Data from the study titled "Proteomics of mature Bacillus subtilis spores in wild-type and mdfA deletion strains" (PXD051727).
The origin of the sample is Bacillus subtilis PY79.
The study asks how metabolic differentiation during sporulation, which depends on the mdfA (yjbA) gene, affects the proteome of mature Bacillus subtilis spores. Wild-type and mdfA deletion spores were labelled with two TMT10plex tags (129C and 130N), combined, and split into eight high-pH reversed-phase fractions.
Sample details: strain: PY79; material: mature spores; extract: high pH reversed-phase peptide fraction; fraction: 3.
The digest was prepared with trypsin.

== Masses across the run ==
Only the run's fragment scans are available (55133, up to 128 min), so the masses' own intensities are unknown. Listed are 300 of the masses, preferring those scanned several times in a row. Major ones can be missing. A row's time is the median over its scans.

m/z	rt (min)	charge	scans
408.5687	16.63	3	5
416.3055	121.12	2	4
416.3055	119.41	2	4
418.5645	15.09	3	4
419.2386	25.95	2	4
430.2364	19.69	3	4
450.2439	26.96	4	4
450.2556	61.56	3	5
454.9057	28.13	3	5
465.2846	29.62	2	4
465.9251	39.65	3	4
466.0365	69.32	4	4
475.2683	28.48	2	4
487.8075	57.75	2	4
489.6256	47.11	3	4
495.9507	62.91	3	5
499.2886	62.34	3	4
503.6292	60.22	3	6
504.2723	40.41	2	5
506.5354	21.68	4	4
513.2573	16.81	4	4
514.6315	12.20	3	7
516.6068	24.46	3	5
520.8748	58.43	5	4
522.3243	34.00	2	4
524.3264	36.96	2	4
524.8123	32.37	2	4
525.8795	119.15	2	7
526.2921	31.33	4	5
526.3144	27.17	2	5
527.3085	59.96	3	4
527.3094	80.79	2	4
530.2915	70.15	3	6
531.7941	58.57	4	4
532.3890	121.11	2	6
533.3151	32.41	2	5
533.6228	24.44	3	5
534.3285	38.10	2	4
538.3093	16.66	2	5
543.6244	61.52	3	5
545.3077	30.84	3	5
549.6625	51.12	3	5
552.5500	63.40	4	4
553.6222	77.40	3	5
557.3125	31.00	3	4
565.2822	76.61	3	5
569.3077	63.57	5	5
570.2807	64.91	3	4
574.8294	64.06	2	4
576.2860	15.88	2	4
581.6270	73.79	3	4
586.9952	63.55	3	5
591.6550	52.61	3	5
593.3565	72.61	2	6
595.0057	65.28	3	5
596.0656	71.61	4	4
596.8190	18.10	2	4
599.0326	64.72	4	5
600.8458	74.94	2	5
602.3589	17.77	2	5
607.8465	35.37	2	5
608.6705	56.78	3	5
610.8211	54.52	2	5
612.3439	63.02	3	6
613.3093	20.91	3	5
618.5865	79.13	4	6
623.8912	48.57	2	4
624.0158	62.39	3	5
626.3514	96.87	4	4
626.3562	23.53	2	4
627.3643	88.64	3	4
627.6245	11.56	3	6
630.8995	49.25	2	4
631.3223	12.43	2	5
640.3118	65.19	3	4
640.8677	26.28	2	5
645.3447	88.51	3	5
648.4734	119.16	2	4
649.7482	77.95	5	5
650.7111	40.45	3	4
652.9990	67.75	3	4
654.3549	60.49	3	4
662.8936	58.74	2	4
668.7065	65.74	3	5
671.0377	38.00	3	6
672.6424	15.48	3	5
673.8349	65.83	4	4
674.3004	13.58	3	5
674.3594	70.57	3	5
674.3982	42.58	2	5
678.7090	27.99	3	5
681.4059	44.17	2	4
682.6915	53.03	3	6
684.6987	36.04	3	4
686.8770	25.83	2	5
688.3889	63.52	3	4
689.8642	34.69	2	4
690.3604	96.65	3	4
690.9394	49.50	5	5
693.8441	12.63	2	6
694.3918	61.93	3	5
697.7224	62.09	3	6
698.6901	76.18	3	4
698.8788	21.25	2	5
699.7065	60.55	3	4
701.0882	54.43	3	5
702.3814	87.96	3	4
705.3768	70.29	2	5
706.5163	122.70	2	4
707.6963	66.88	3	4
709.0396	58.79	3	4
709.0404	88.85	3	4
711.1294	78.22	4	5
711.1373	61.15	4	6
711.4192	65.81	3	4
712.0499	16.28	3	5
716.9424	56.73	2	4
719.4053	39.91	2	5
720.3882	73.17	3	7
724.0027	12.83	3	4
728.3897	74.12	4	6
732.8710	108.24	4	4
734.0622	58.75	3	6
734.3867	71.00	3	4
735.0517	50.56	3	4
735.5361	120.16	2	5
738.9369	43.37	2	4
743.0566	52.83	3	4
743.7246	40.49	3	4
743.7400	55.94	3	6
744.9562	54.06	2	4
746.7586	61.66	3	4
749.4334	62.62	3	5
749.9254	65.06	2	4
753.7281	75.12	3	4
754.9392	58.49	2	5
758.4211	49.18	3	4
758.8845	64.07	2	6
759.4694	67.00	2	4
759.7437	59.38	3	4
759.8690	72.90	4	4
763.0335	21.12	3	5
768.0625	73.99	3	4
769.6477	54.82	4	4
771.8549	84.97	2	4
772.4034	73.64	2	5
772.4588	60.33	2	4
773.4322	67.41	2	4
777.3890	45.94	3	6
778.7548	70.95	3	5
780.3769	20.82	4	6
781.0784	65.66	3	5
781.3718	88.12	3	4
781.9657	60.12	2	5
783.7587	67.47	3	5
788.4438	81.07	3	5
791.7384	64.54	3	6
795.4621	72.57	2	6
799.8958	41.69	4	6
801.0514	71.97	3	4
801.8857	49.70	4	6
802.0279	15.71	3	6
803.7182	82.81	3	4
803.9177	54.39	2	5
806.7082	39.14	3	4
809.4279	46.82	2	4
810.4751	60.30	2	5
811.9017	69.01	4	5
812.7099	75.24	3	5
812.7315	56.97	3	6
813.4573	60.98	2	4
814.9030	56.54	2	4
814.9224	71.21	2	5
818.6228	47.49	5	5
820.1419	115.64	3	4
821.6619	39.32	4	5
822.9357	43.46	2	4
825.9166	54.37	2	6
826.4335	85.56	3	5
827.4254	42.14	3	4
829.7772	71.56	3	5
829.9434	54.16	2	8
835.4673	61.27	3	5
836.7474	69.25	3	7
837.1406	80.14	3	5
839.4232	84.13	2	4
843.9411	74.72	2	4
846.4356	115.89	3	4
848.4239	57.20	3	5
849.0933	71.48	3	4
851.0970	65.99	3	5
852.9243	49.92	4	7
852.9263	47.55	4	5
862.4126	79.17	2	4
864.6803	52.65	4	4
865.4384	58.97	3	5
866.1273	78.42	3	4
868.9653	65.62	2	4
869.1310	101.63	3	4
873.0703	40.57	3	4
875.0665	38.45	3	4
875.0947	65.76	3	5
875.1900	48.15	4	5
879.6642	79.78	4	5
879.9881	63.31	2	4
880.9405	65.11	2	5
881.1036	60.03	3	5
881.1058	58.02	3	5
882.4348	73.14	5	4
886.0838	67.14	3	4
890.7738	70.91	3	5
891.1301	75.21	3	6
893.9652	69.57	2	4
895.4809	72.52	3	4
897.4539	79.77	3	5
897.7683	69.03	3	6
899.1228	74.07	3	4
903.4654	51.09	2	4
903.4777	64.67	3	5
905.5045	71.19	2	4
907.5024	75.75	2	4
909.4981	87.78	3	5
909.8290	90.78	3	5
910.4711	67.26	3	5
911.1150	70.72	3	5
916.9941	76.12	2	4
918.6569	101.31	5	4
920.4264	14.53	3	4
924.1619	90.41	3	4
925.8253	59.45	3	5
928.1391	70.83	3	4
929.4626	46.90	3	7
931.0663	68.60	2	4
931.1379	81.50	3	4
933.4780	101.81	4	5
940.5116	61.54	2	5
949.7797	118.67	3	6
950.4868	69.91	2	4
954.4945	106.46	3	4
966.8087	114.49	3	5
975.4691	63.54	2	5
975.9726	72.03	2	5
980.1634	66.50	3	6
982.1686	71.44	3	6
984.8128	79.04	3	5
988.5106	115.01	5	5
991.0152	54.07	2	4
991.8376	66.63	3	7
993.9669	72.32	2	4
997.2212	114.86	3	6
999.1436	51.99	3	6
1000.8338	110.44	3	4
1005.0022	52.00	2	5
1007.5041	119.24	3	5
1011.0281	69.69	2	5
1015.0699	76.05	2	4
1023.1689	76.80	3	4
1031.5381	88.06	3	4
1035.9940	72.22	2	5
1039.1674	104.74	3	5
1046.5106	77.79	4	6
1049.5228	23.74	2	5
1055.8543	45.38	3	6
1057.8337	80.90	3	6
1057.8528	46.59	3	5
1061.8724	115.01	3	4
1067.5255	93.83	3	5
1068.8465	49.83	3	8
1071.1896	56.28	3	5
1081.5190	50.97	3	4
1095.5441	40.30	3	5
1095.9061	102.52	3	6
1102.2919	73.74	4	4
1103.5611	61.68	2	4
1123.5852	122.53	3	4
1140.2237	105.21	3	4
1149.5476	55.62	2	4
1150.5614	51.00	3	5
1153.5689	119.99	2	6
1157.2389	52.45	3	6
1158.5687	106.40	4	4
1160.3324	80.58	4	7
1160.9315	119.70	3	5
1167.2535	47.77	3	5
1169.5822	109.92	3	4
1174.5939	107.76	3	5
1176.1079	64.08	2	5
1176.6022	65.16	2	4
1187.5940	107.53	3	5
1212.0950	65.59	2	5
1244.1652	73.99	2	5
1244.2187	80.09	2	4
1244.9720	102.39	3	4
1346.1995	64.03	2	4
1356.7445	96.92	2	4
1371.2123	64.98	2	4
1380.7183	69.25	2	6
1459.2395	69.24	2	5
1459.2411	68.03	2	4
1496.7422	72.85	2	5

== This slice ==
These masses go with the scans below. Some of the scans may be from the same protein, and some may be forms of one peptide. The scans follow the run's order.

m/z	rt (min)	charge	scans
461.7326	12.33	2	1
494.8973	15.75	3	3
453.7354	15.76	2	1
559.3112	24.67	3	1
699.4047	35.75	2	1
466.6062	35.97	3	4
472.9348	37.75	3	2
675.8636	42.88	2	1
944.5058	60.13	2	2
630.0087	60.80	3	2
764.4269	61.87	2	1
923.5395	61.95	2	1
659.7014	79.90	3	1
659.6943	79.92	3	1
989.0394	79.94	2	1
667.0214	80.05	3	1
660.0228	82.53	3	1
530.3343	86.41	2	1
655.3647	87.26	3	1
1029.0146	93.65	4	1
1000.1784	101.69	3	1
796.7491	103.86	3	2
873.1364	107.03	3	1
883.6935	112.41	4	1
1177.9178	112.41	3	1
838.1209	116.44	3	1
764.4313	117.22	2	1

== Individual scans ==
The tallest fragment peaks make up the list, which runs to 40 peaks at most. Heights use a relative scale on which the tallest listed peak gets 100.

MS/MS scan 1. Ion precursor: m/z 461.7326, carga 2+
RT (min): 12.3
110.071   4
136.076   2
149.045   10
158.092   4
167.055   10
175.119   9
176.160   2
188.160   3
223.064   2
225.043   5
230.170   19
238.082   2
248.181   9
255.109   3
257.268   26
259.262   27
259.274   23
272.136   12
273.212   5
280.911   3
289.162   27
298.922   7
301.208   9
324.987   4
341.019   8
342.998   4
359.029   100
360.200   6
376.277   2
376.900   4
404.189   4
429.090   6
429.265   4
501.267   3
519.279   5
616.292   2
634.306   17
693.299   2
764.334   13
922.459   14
ID: (tmt)-M(ox)DAAGGR 0.95
Protein: Probable xanthine dehydrogenase subunit D (pucD, O32144)
Explained peaks: 289.162: y3, 230.170: cleaved tag, 634.306: b4, 922.459: p, 272.136: y3-NH3, 175.119: y1, 360.200: y4, 158.092: y1-NH3, 616.292: b4-H2O

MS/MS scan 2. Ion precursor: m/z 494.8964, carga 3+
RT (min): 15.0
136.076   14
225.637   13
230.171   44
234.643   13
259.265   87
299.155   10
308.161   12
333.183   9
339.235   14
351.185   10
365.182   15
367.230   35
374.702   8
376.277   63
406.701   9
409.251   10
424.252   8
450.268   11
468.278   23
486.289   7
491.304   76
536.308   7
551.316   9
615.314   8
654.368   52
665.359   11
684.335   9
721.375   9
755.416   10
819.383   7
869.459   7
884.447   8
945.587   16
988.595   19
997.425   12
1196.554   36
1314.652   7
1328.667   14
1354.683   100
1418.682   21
ID: unknown

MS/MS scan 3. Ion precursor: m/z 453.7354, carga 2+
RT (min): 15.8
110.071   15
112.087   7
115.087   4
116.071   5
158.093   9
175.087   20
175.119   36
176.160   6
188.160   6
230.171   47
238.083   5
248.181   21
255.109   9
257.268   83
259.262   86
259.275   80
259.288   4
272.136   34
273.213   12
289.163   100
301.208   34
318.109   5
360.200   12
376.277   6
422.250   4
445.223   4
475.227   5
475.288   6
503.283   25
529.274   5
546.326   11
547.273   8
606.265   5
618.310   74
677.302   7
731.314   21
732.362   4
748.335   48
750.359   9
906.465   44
Against scan 1, this peptide measures about 15.99 Da lighter. Recurring here: that scan's y1, y3 and y4. Shifted by that mass: that scan's b4 to 618.310.
ID: (tmt)-MDAAGGR 0.75; something else 0.25
Protein: Probable xanthine dehydrogenase subunit D (pucD, O32144), if the peptide is right
Explained peaks: 289.163: y3, 618.310: b4, 230.171: cleaved tag, 906.465: p, 175.119: y1, 272.136: y3-NH3, 360.200: y4, 158.093: y1-NH3, 547.273: b3, 112.087: imm R-NH3, 529.274: b3-H2O, 445.223: p-NH3 2+, 732.362: b6

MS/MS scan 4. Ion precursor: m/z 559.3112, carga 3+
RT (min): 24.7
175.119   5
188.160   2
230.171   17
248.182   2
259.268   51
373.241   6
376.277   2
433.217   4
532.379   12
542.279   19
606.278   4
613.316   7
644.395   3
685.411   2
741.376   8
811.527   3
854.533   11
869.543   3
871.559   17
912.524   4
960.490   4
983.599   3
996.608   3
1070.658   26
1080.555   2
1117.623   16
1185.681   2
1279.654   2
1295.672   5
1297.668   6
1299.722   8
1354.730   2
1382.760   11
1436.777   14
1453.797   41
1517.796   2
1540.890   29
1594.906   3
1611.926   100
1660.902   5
ID: (tmt)-M(ox)NDAQPLEK(tmt)R 0.99
Protein: Protein-arginine kinase (mcsB, P37570)
Explained peaks: 1070.658: y7, 542.279: b3-CH4SO, 871.559: y5, 230.171: cleaved tag, 532.379: y2, 854.533: y5-NH3, 1299.722: y9, 741.376: b5-CH4SO, 613.316: b4-CH4SO, 175.119: y1, 606.278: b3, 644.395: y3-NH3, 1080.555: b8-CH4SO, 1185.681: y8

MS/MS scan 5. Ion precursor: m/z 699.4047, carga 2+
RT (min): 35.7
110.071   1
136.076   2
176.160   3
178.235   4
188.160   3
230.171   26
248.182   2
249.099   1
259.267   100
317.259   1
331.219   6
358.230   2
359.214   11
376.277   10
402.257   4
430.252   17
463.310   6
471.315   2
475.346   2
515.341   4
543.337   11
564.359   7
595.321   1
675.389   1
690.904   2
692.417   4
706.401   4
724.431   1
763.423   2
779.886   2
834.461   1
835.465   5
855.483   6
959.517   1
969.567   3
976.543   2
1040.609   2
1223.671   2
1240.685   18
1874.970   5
ID: (tmt)-EAIYQTSK(tmt) 0.99
Protein: Protein-arginine kinase (mcsB, P37570)
Explained peaks: 230.171: cleaved tag, 430.252: b2, 543.337: b3, 359.214: b1, 376.277: y1, 564.359: y3, 331.219: a1, 855.483: y5, 463.310: y2, 706.401: b4, 692.417: y4, 402.257: a2, 515.341: a3, 136.076: imm Y, 834.461: b5, 675.389: y4-NH3

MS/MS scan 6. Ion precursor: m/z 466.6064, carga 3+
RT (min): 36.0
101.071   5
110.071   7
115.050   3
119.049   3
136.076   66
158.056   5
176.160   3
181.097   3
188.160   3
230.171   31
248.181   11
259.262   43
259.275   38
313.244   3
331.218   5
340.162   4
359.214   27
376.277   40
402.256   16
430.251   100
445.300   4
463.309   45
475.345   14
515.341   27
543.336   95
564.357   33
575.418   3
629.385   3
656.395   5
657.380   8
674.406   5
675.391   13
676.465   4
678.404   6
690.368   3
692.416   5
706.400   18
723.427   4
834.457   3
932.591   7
Same neutral mass as scan 5, in a different charge state and at about the same time. The peaks in common include scan 5's b2, b3, b4, b5, y1, y2, y3 and y4.
ID: (tmt)-EAIYQTSK(tmt) 0.99
Protein: Protein-arginine kinase (mcsB, P37570)
Explained peaks: 430.251: b2, 543.336: b3, 136.076: imm Y, 463.309: y2, 376.277: y1, 564.357: y3, 230.171: cleaved tag, 359.214: b1, 515.341: a3, 706.400: b4, 402.256: a2, 675.391: y4-NH3, 678.404: a4, 331.218: a1, 674.406: y4-H2O, 101.071: imm Q, 692.416: y4, 445.300: y2-H2O, 834.457: b5

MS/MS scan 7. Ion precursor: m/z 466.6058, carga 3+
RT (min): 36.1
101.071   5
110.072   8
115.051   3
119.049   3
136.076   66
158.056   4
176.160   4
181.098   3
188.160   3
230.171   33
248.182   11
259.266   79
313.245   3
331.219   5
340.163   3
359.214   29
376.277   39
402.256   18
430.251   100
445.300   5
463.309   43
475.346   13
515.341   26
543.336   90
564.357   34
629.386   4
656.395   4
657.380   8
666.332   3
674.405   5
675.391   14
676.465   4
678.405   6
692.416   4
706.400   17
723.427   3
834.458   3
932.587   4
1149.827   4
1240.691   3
Same neutral mass as scan 5, in a different charge state and at about the same time. Recurring here: that scan's b2, b3, b4, b5, y1, y2, y3 and y4.
ID: (tmt)-EAIYQTSK(tmt) 0.99
Protein: Protein-arginine kinase (mcsB, P37570)
Explained peaks: 430.251: b2, 543.336: b3, 136.076: imm Y, 463.309: y2, 376.277: y1, 564.357: y3, 230.171: cleaved tag, 359.214: b1, 515.341: a3, 402.256: a2, 706.400: b4, 675.391: y4-NH3, 678.405: a4, 331.219: a1, 101.071: imm Q, 445.300: y2-H2O, 674.405: y4-H2O, 692.416: y4, 834.458: b5

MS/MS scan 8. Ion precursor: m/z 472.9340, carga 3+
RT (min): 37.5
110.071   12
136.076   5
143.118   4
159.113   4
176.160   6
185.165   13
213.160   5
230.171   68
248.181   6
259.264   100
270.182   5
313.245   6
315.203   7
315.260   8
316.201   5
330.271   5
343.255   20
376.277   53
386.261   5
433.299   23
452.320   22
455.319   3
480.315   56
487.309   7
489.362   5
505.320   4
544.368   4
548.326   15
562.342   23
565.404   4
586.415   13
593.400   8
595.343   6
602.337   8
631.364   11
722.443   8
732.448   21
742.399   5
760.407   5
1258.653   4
ID: (tmt)-LHLEM(ox)N(deam)GK(tmt) 0.99
Protein: Protein-arginine kinase (mcsB, P37570)
Explained peaks: 230.171: cleaved tag, 480.315: b2, 376.277: y1, 433.299: y2, 452.320: a2, 343.255: b1, 548.326: y3, 110.071: imm H, 631.364: y4-CH4SO, 722.443: b4, 593.400: b3, 315.260: a1, 760.407: y5-CH4SO, 565.404: a3

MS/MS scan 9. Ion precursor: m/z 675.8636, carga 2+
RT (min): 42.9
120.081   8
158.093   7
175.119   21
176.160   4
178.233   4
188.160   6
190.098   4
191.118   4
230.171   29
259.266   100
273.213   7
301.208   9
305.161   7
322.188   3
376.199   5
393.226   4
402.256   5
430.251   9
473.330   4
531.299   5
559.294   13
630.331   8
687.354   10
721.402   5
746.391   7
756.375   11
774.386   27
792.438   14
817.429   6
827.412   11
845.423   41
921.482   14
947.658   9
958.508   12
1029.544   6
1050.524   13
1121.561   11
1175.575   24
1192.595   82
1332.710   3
ID: (tmt)-AEEAGSAIAFR 0.99
Protein: Arginine-binding extracellular protein ArtP (artP, P54535)
Explained peaks: 845.423: b7, 230.171: cleaved tag, 774.386: b6, 175.119: y1, 792.438: y8, 921.482: y9, 559.294: b3, 1050.524: y10, 958.508: b8, 756.375: b6-H2O, 827.412: b7-H2O, 687.354: b5, 301.208: b1, 430.251: b2, 120.081: imm F, 630.331: b4, 273.213: a1, 746.391: a6, 158.093: y1-NH3, 305.161: y2-NH3, 817.429: a7, 1029.544: b9, 721.402: y7, 531.299: a3, 376.199: y3-NH3, 402.256: a2, 393.226: y3, 322.188: y2

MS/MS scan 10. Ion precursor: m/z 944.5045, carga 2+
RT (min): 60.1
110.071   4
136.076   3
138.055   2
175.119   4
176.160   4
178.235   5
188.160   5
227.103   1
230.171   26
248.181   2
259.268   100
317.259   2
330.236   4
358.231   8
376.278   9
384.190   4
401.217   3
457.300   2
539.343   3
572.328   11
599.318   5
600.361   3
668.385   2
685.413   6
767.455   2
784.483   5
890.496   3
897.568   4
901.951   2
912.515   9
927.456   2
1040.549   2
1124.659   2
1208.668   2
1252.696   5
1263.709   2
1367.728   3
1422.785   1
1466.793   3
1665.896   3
ID: (tmt)-QVDLVLSGM(ox)TPTPER 0.99
Protein: Arginine-binding extracellular protein ArtP (artP, P54535)
Explained peaks: 230.171: cleaved tag, 572.328: b3, 912.515: p-CH4SO 2+, 358.231: b1, 685.413: b4, 784.483: b5, 599.318: y5, 1252.696: y12-CH4SO, 330.236: a1, 384.190: y3-NH3, 897.568: b6, 175.119: y1, 401.217: y3, 1367.728: y13-CH4SO, 1466.793: y14-CH4SO, 1040.549: y10-CH4SO, 457.300: b2, 767.455: b5-NH3, 668.385: b4-NH3, 927.456: y9-CH4SO, 1124.659: b9-CH4SO

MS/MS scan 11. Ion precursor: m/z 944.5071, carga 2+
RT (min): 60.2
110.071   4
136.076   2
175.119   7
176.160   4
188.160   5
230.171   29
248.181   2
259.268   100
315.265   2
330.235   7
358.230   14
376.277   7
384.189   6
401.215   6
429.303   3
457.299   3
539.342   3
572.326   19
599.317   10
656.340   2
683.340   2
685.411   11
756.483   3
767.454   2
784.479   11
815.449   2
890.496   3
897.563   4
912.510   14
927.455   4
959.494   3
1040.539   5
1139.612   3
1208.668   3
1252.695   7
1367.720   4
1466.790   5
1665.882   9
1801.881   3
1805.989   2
The same precursor as scan 10 and at about the same time. Recurring here: scan 10's b2, b3, b4, b5, b6, y1, y3 and y5.
ID: (tmt)-QVDLVLSGM(ox)TPTPER 0.99
Protein: Arginine-binding extracellular protein ArtP (artP, P54535)
Explained peaks: 230.171: cleaved tag, 572.326: b3, 358.230: b1, 912.510: p-CH4SO 2+, 685.411: b4, 784.479: b5, 599.317: y5, 1252.695: y12-CH4SO, 330.235: a1, 175.119: y1, 384.189: y3-NH3, 401.215: y3, 1466.790: y14-CH4SO, 1040.539: y10-CH4SO, 1367.720: y13-CH4SO, 897.563: b6, 927.455: y9-CH4SO, 457.299: b2, 429.303: a2, 756.483: a5, 1139.612: y11-CH4SO, 767.454: b5-NH3, 683.340: y6-NH3

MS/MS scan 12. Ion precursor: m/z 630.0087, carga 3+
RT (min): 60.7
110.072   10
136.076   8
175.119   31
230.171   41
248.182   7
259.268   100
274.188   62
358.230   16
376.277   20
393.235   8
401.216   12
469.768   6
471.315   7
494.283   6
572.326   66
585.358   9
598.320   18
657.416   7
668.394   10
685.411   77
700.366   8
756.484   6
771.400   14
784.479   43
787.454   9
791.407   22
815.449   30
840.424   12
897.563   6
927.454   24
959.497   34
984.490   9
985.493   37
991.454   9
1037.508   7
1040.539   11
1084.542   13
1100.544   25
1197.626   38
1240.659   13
The same neutral mass as scan 11, at another charge. The peaks in common include scan 11's b1, b3, b4, b5, b6, y1 and y3.
ID: (tmt)-QVDLVLSGM(ox)TPTPER 0.99
Protein: Arginine-binding extracellular protein ArtP (artP, P54535)
Explained peaks: 685.411: b4, 572.326: b3, 784.479: b5, 230.171: cleaved tag, 175.119: y1, 927.454: y9-CH4SO, 358.230: b1, 840.424: y8-CH4SO, 401.216: y3, 1040.539: y10-CH4SO, 991.454: y9, 700.366: y6, 657.416: a4, 756.484: a5, 897.563: b6

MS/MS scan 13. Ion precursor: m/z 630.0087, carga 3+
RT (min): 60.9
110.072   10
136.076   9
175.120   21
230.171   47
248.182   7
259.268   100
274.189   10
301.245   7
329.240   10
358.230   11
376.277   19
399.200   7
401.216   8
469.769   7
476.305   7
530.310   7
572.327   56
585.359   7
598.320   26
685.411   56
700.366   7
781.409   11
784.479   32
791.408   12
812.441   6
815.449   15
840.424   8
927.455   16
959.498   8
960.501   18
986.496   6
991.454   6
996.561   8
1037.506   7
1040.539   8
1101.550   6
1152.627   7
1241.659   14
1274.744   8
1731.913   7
Same precursor as scan 12 and at about the same time. The peaks in common include that scan's b1, b3, b4, b5, y1, y3, y6 and y9.
ID: (tmt)-QVDLVLSGM(ox)TPTPER 0.99
Protein: Arginine-binding extracellular protein ArtP (artP, P54535)
Explained peaks: 685.411: b4, 572.327: b3, 230.171: cleaved tag, 784.479: b5, 175.120: y1, 927.455: y9-CH4SO, 358.230: b1, 401.216: y3, 840.424: y8-CH4SO, 1040.539: y10-CH4SO, 700.366: y6, 991.454: y9

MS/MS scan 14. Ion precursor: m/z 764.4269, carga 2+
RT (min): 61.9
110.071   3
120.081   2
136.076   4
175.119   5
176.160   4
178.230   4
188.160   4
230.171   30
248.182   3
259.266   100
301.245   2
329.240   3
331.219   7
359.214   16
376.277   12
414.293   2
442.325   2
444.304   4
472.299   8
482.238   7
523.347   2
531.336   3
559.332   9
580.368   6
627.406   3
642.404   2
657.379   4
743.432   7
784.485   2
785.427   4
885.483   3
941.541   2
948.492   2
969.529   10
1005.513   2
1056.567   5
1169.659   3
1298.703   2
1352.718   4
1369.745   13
ID: (tmt)-ELSPEYGFK(tmt) 0.99
Protein: Arginine-binding extracellular protein ArtP (artP, P54535)
Explained peaks: 230.171: cleaved tag, 359.214: b1, 376.277: y1, 969.529: y6, 559.332: b3, 472.299: b2, 331.219: a1, 743.432: y4, 580.368: y3, 1056.567: y7, 136.076: imm Y, 444.304: a2, 785.427: b5, 531.336: a3, 523.347: y2, 120.081: imm F, 1005.513: b7, 948.492: b6

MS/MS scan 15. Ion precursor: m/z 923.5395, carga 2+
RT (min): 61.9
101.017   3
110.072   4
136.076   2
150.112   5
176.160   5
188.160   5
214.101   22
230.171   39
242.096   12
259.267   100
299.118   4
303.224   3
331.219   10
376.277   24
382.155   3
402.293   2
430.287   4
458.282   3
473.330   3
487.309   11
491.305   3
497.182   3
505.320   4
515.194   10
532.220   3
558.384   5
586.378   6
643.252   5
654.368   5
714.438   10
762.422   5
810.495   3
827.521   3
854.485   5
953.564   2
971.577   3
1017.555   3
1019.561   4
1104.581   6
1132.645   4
ID: (tmt)-TVGVQLGSIQEEK(tmt) 0.99
Protein: Arginine-binding extracellular protein ArtP (artP, P54535)
Explained peaks: 230.171: cleaved tag, 376.277: y1, 487.309: b3, 331.219: b1, 714.438: b5, 586.378: b4, 558.384: a4, 762.422: y4, 1019.561: y7, 1132.645: y8, 430.287: b2, 505.320: y2, 303.224: a1, 827.521: b6, 971.577: b8, 810.495: b6-NH3, 953.564: b8-H2O, 402.293: a2

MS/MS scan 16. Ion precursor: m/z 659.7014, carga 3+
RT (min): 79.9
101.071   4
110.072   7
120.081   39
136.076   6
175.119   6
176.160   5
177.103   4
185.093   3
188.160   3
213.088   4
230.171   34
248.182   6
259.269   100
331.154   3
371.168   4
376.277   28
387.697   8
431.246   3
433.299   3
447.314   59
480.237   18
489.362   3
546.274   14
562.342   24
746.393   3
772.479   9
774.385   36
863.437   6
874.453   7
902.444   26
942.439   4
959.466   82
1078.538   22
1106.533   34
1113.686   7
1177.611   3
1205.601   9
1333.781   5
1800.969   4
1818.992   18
ID: (tmt)-SNDDLQGFVIPDAK(tmt) 0.90
Protein: Arginine-binding extracellular protein ArtP (artP, P54535)
Explained peaks: 959.466: b7, 447.314: y2, 120.081: imm F, 774.385: b5, 230.171: cleaved tag, 1106.533: b8, 376.277: y1, 902.444: b6, 562.342: y3, 1078.538: a8, 546.274: b3, 772.479: y5, 1205.601: b9, 874.453: a6, 101.071: imm Q, 213.088: internal PD, 942.439: b7-NH3, 1177.611: a9, 746.393: a5, 185.093: internal PD-CO, 431.246: b2

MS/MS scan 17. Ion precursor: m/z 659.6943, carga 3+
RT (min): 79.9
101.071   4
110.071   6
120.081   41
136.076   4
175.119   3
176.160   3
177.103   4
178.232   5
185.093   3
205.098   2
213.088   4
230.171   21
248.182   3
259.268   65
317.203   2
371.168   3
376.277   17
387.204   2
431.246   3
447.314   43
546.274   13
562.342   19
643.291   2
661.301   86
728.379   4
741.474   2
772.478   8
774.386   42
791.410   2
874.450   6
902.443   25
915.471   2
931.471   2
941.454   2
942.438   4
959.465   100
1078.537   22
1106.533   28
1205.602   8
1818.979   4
The same precursor as scan 16 and at about the same time. The peaks in common include scan 16's b6, b7, b8, b9, y1, y2, y3 and y5.
ID: (tmt)-SNDDLQGFVIPDAK(tmt) 0.99
Protein: Arginine-binding extracellular protein ArtP (artP, P54535)
Explained peaks: 959.465: b7, 661.301: b4, 447.314: y2, 774.386: b5, 120.081: imm F, 1106.533: b8, 902.443: b6, 1078.537: a8, 230.171: cleaved tag, 562.342: y3, 376.277: y1, 546.274: b3, 1205.602: b9, 772.478: y5, 874.450: a6, 213.088: internal PD, 177.103: internal GF-CO, 942.438: b7-NH3, 101.071: imm Q, 431.246: b2, 185.093: internal PD-CO, 941.454: b7-H2O, 205.098: internal GF, 643.291: b4-H2O, 931.471: a7, 317.203: b1

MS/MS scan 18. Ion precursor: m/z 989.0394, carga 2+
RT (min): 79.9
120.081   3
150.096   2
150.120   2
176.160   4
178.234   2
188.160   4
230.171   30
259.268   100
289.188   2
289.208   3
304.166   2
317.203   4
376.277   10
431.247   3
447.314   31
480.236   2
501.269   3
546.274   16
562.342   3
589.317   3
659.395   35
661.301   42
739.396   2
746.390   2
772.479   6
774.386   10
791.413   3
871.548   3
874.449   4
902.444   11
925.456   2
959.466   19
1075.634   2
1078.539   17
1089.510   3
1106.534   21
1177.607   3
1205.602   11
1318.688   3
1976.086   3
Same neutral mass as scan 17, in a different charge state and at about the same time. The peaks in common include scan 17's b6, b7, b8, b9, y1, y2, y3 and y5.
ID: (tmt)-SNDDLQGFVIPDAK(tmt) 0.99
Protein: Arginine-binding extracellular protein ArtP (artP, P54535)
Explained peaks: 661.301: b4, 659.395: y4, 447.314: y2, 230.171: cleaved tag, 1106.534: b8, 959.466: b7, 1078.539: a8, 546.274: b3, 1205.602: b9, 902.444: b6, 376.277: y1, 774.386: b5, 772.479: y5, 874.449: a6, 317.203: b1, 1177.607: a9, 289.208: a1, 431.247: b2, 1089.510: b8-NH3, 120.081: imm F, 1318.688: b10, 562.342: y3, 871.548: y6, 746.390: a5, 304.166: internal GFV, 1075.634: y8

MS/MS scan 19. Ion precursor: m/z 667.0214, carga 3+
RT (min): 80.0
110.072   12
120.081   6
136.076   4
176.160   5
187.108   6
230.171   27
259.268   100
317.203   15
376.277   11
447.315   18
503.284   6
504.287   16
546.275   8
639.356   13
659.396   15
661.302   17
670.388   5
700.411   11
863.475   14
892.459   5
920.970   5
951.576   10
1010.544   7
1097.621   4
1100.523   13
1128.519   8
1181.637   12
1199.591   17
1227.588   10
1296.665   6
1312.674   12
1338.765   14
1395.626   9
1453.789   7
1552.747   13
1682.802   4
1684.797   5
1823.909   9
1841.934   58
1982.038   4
ID: unidentified

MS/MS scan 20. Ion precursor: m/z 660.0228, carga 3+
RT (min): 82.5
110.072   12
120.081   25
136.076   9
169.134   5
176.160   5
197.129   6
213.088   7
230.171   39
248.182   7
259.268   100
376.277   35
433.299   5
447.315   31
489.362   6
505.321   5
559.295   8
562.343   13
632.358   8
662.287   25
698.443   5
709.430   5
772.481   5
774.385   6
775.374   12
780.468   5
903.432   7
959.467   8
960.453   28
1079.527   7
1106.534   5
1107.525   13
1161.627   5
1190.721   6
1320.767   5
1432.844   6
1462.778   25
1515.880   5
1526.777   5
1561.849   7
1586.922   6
Compared with scan 16, the neutral mass is about 0.96 Da heavier. Recurring here: scan 16's y1, y2, y3 and y5.
ID: (tmt)-SN(deam)DDLQGFVIPDAK(tmt) 0.95
Protein: Arginine-binding extracellular protein ArtP (artP, P54535)
Explained peaks: 230.171: cleaved tag, 376.277: y1, 447.315: y2, 960.453: b7, 662.287: b4, 120.081: imm F, 562.343: y3, 1107.525: b8, 775.374: b5, 1079.527: a8, 903.432: b6, 772.481: y5

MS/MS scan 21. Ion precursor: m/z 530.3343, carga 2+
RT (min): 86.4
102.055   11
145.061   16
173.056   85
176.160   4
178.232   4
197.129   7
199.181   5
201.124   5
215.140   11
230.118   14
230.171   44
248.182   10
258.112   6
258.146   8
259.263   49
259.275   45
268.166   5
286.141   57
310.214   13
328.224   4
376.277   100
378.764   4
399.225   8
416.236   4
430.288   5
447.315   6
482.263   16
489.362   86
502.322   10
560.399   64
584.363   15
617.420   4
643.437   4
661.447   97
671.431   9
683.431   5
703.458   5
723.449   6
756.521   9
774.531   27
ID: (ac)-MRLGIAK(tmt) 0.55; something else 0.45
Protein: Uncharacterized protein (SC09_Contig24orf00552, A0A0D1JGB6), if the peptide is right
Explained peaks: 376.277: y1, 560.399: y3, 230.171: cleaved tag, 482.263: b4-H2O, 447.315: y2, 430.288: y2-NH3, 617.420: y4

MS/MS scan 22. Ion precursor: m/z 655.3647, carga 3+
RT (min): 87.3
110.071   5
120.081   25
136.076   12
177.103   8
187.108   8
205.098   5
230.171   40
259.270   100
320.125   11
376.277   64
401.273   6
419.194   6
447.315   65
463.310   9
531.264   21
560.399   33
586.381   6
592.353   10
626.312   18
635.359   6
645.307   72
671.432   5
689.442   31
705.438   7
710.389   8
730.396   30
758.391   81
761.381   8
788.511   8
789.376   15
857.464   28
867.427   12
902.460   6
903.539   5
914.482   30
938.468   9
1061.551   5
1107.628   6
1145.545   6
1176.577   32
ID: (tmt)-EGDNIVGFDVELAK(tmt) 0.99
Protein: Arginine-binding extracellular protein ArtP (artP, P54535)
Explained peaks: 758.391: b5, 645.307: b4, 447.315: y2, 376.277: y1, 230.171: cleaved tag, 560.399: y3, 1176.577: b9, 689.442: y4, 914.482: b7, 730.396: a5, 857.464: b6, 120.081: imm F, 531.264: b3, 320.125: internal GFD, 788.511: y5, 177.103: internal GF-CO, 1107.628: y8, 419.194: internal VGFD, 205.098: internal GF, 671.432: y4-H2O, 903.539: y6, 1061.551: b8

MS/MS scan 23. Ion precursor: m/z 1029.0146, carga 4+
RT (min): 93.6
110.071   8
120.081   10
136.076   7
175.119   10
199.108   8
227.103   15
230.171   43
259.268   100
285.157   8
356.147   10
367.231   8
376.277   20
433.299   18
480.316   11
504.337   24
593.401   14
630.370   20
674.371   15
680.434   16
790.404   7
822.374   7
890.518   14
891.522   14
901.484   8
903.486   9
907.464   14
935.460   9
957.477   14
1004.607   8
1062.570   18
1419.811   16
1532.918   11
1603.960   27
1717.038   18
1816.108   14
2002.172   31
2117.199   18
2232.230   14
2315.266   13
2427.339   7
ID: (tmt)-HLISPNLTESPFGGC(cam)LLSENEEVSVM(ox)LNEEDHIR at M+2 0.55; something else 0.45
Protein: Protein-arginine kinase (mcsB, P37570), if the peptide is right
Explained peaks: 230.171: cleaved tag, 680.434: b4, 891.522: b6, 593.401: b3, 480.316: b2, 175.119: y1, 120.081: imm F, 367.231: b1, 1004.607: b7, 110.071: imm H

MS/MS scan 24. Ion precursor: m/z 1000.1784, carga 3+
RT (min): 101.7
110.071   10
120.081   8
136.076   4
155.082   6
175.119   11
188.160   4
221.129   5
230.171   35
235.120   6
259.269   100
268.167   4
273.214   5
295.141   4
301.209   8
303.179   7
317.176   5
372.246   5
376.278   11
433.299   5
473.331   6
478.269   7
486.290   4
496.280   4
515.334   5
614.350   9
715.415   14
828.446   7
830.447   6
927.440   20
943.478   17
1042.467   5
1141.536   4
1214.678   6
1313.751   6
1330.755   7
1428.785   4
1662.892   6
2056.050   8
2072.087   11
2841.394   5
ID: (tmt)-AANQVDDWIEEK(tmt)VDYAFNEQR 0.90
Protein: Protein-arginine kinase (mcsB, P37570)
Explained peaks: 230.171: cleaved tag, 927.440: y7, 943.478: b7, 2072.087: b14, 175.119: y1, 614.350: b4, 301.209: b1, 2056.050: y14, 120.081: imm F, 828.446: b6, 303.179: y2, 372.246: b2, 273.214: a1, 1042.467: y8, 486.290: b3, 136.076: imm Y, 1141.536: y9

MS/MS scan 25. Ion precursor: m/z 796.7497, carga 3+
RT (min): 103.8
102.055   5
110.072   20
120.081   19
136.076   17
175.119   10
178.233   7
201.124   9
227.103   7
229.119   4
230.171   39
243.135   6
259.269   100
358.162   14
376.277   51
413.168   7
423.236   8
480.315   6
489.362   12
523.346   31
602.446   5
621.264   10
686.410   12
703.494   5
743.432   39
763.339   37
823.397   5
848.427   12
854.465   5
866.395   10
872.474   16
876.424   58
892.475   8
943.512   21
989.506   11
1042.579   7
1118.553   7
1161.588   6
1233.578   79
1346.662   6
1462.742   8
ID: SDRFDAAIIEDIVAEGYFK(tmt) 0.99
Protein: Arginine-binding extracellular protein ArtP (artP, P54535)
Explained peaks: 1233.578: b11, 876.424: b8, 376.277: y1, 743.432: y4, 230.171: cleaved tag, 763.339: b7, 523.346: y2, 943.512: y6, 120.081: imm F, 136.076: imm Y, 872.474: y5, 358.162: internal IED, 686.410: y3, 848.427: a8, 989.506: b9, 621.264: b5, 201.124: internal DI-CO, 1118.553: b10, 1042.579: y7, 1346.662: b12, 243.135: internal IE, 854.465: y5-H2O, 102.055: imm E, 229.119: internal DI

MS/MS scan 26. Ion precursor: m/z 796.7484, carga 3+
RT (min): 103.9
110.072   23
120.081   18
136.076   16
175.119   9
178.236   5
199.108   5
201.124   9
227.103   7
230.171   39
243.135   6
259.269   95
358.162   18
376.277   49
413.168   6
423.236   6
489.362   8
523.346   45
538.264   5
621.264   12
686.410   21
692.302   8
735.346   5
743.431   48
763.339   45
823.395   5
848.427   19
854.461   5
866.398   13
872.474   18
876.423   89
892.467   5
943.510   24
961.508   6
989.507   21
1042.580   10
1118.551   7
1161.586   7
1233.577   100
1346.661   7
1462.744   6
Same precursor as scan 25 and at about the same time. Recurring here: that scan's b12, y1, y2, y3, y4, y5, y6 and y7.
ID: SDRFDAAIIEDIVAEGYFK(tmt) 0.99
Protein: Arginine-binding extracellular protein ArtP (artP, P54535)
Explained peaks: 1233.577: b11, 876.423: b8, 376.277: y1, 743.431: y4, 763.339: b7, 523.346: y2, 230.171: cleaved tag, 943.510: y6, 989.507: b9, 686.410: y3, 848.427: a8, 358.162: internal IED, 872.474: y5, 120.081: imm F, 136.076: imm Y, 621.264: b5, 1042.580: y7, 692.302: b6, 1346.661: b12, 1118.551: b10, 961.508: a9, 243.135: internal IE, 854.461: y5-H2O, 735.346: a7

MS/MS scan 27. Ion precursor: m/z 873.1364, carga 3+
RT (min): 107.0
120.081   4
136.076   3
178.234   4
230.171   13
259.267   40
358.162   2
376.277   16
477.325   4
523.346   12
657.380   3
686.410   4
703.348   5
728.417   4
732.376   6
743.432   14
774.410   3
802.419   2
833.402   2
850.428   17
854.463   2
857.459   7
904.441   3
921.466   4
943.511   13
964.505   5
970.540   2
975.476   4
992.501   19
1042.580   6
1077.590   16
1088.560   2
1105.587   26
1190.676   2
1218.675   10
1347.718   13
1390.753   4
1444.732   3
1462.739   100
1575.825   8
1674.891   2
Relative to scan 25, the neutral mass is about 229.16 Da heavier. Recurring here: scan 25's y1, y2, y3, y4, y6 and y7. Moved by the same mass: that scan's b5 to 850.428, b7 to 992.501, b8 to 1105.587, b9 to 1218.675, b10 to 1347.718.
ID: (tmt)-SDRFDAAIIEDIVAEGYFK(tmt) 0.99
Protein: Arginine-binding extracellular protein ArtP (artP, P54535)
Explained peaks: 1462.739: b11, 1105.587: b8, 992.501: b7, 850.428: b5, 376.277: y1, 1077.590: a8, 743.432: y4, 943.511: y6, 1347.718: b10, 230.171: cleaved tag, 523.346: y2, 1218.675: b9, 1575.825: b12, 1042.580: y7, 964.505: a7, 975.476: b7-NH3, 921.466: b6, 120.081: imm F, 686.410: y3, 136.076: imm Y, 1444.732: b11-H2O, 904.441: b6-NH3, 1674.891: b13, 358.162: internal IED, 854.463: y5-H2O, 1190.676: a9, 1088.560: b8-NH3, 833.402: b5-NH3

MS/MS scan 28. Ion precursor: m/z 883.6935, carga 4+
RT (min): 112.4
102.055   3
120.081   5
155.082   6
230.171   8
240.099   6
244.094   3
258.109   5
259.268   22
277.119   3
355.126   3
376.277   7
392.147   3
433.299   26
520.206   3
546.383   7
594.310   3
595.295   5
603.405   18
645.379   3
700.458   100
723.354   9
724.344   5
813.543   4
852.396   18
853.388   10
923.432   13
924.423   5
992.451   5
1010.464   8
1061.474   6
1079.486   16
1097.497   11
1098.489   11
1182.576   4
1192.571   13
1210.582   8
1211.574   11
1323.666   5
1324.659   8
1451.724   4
ID: (tmt)-YSNEEASSIIQQFEDQFSEQEIPGIGK(tmt) 0.99
Protein: Protein-arginine kinase (mcsB, P37570)
Explained peaks: 700.458: y5, 433.299: y2, 852.396: b5, 603.405: y4, 1079.486: b8-H2O, 923.432: b6, 1192.571: b9-H2O, 1097.497: b8, 723.354: b4, 230.171: cleaved tag, 1324.659: b10 iso1, 1010.464: b7, 1210.582: b9, 546.383: y3, 376.277: y1, 155.082: internal PG, 240.099: internal EQ-H2O, 258.109: internal EQ, 1323.666: b10, 120.081: imm F, 992.451: b7-H2O, 813.543: y6, 1451.724: b11, 594.310: b3, 277.119: internal FE, 244.094: internal NE, 520.206: internal QFED, 102.055: imm E, 392.147: internal FED

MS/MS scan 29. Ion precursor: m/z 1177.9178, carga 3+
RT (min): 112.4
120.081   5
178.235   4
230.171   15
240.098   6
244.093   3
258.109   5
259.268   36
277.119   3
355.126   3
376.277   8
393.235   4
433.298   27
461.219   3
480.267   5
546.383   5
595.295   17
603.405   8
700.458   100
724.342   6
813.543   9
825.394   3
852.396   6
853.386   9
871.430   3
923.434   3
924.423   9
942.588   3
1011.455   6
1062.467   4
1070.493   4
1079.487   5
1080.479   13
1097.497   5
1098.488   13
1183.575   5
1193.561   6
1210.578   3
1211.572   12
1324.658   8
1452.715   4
Same neutral mass as scan 28, at another charge and at about the same time. Shared peaks include scan 28's b8, b9, y1, y2, y3, y4, y5 and y6.
ID: (tmt)-YSNEEASSIIQQFEDQFSEQEIPGIGK(tmt) 0.99
Protein: Protein-arginine kinase (mcsB, P37570)
Explained peaks: 700.458: y5, 433.298: y2, 230.171: cleaved tag, 1080.479: b8-NH3, 813.543: y6, 603.405: y4, 376.277: y1, 852.396: b5, 240.098: internal EQ-H2O, 1193.561: b9-NH3, 120.081: imm F, 1097.497: b8, 546.383: y3, 480.267: b2, 1079.487: b8-H2O, 258.109: internal EQ, 393.235: b1, 942.588: y7, 277.119: internal FE, 244.093: internal NE, 923.434: b6, 1210.578: b9

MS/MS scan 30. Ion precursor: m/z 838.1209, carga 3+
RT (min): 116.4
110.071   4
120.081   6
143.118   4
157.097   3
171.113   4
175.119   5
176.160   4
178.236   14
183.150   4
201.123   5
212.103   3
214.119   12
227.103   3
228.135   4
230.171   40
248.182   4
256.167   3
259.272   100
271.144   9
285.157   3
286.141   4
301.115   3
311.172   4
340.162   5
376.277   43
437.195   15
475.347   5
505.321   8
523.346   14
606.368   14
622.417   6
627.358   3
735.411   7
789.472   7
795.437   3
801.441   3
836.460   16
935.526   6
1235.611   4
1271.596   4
ID: unidentified

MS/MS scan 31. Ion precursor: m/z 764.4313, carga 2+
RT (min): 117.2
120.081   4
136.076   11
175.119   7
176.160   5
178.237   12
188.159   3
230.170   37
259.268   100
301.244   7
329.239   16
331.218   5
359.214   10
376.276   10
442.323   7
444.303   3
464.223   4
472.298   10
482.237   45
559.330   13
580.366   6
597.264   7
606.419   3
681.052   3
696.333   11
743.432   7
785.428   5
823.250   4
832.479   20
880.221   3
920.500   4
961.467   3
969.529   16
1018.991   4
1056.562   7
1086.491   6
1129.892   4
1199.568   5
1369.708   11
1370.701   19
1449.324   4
The same precursor as scan 14, but 55 min later. Recurring here: scan 14's b2, b3, b5, y1, y3, y4, y6 and y7.
ID: (tmt)-ELSPEYGFK(tmt) 0.90
Protein: Arginine-binding extracellular protein ArtP (artP, P54535)
Explained peaks: 230.170: cleaved tag, 969.529: y6, 559.330: b3, 136.076: imm Y, 359.214: b1, 376.276: y1, 472.298: b2, 743.432: y4, 1056.562: y7, 580.366: y3, 785.428: b5, 331.218: a1, 120.081: imm F, 444.303: a2

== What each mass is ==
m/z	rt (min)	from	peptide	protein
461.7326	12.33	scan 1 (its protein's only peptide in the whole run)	(tmt)-M(ox)DAAGGR	pucD (rests on one peptide)
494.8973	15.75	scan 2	unknown	-
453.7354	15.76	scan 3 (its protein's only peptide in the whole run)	(tmt)-MDAAGGR (uncertain)	pucD, if the peptide is right (rests on one peptide)
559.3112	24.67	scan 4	(tmt)-M(ox)NDAQPLEK(tmt)R	mcsB
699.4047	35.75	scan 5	(tmt)-EAIYQTSK(tmt)	mcsB
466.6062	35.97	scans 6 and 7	(tmt)-EAIYQTSK(tmt)	mcsB
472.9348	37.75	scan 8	(tmt)-LHLEM(ox)N(deam)GK(tmt)	mcsB
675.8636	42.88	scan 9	(tmt)-AEEAGSAIAFR	artP
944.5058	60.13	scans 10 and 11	(tmt)-QVDLVLSGM(ox)TPTPER	artP
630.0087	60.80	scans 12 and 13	(tmt)-QVDLVLSGM(ox)TPTPER	artP
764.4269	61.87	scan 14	(tmt)-ELSPEYGFK(tmt)	artP
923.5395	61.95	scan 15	(tmt)-TVGVQLGSIQEEK(tmt)	artP
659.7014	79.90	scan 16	(tmt)-SNDDLQGFVIPDAK(tmt)	artP
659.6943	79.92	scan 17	(tmt)-SNDDLQGFVIPDAK(tmt)	artP
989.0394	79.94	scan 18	(tmt)-SNDDLQGFVIPDAK(tmt)	artP
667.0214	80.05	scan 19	unknown	-
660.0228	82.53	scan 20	(tmt)-SN(deam)DDLQGFVIPDAK(tmt)	artP
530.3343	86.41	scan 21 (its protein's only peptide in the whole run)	(ac)-MRLGIAK(tmt) (uncertain)	Uncharacterized protein (A0A0D1JGB6), if the peptide is right (rests on one peptide)
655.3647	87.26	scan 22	(tmt)-EGDNIVGFDVELAK(tmt)	artP
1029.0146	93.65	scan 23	(tmt)-HLISPNLTESPFGGC(cam)LLSENEEVSVM(ox)LNEEDHIR at M+2 (uncertain)	mcsB, if the peptide is right
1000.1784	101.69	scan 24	(tmt)-AANQVDDWIEEK(tmt)VDYAFNEQR	mcsB
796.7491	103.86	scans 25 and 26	SDRFDAAIIEDIVAEGYFK(tmt)	artP
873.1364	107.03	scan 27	(tmt)-SDRFDAAIIEDIVAEGYFK(tmt)	artP
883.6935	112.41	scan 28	(tmt)-YSNEEASSIIQQFEDQFSEQEIPGIGK(tmt)	mcsB
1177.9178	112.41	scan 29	(tmt)-YSNEEASSIIQQFEDQFSEQEIPGIGK(tmt)	mcsB
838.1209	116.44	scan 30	unknown	-
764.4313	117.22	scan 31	(tmt)-ELSPEYGFK(tmt)	artP

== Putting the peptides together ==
- Scans 4, 5, 6, 7, 8, 24, 28 and 29: 5 peptides of Protein-arginine kinase (mcsB, P37570). These scans cover residues 45-71, 77-86, 141-161, 256-263 and 349-356 of its 363 residues. Scan 23 may belong here too.
- Scans 9, 10, 11, 12, 13, 14, 15, 16, 17, 18, 20, 22, 25, 26, 27 and 31: 7 peptides of Arginine-binding extracellular protein ArtP (artP, P54535). These scans cover residues 49-62, 90-104, 139-151, 154-162 and 178-221 of its 255 residues.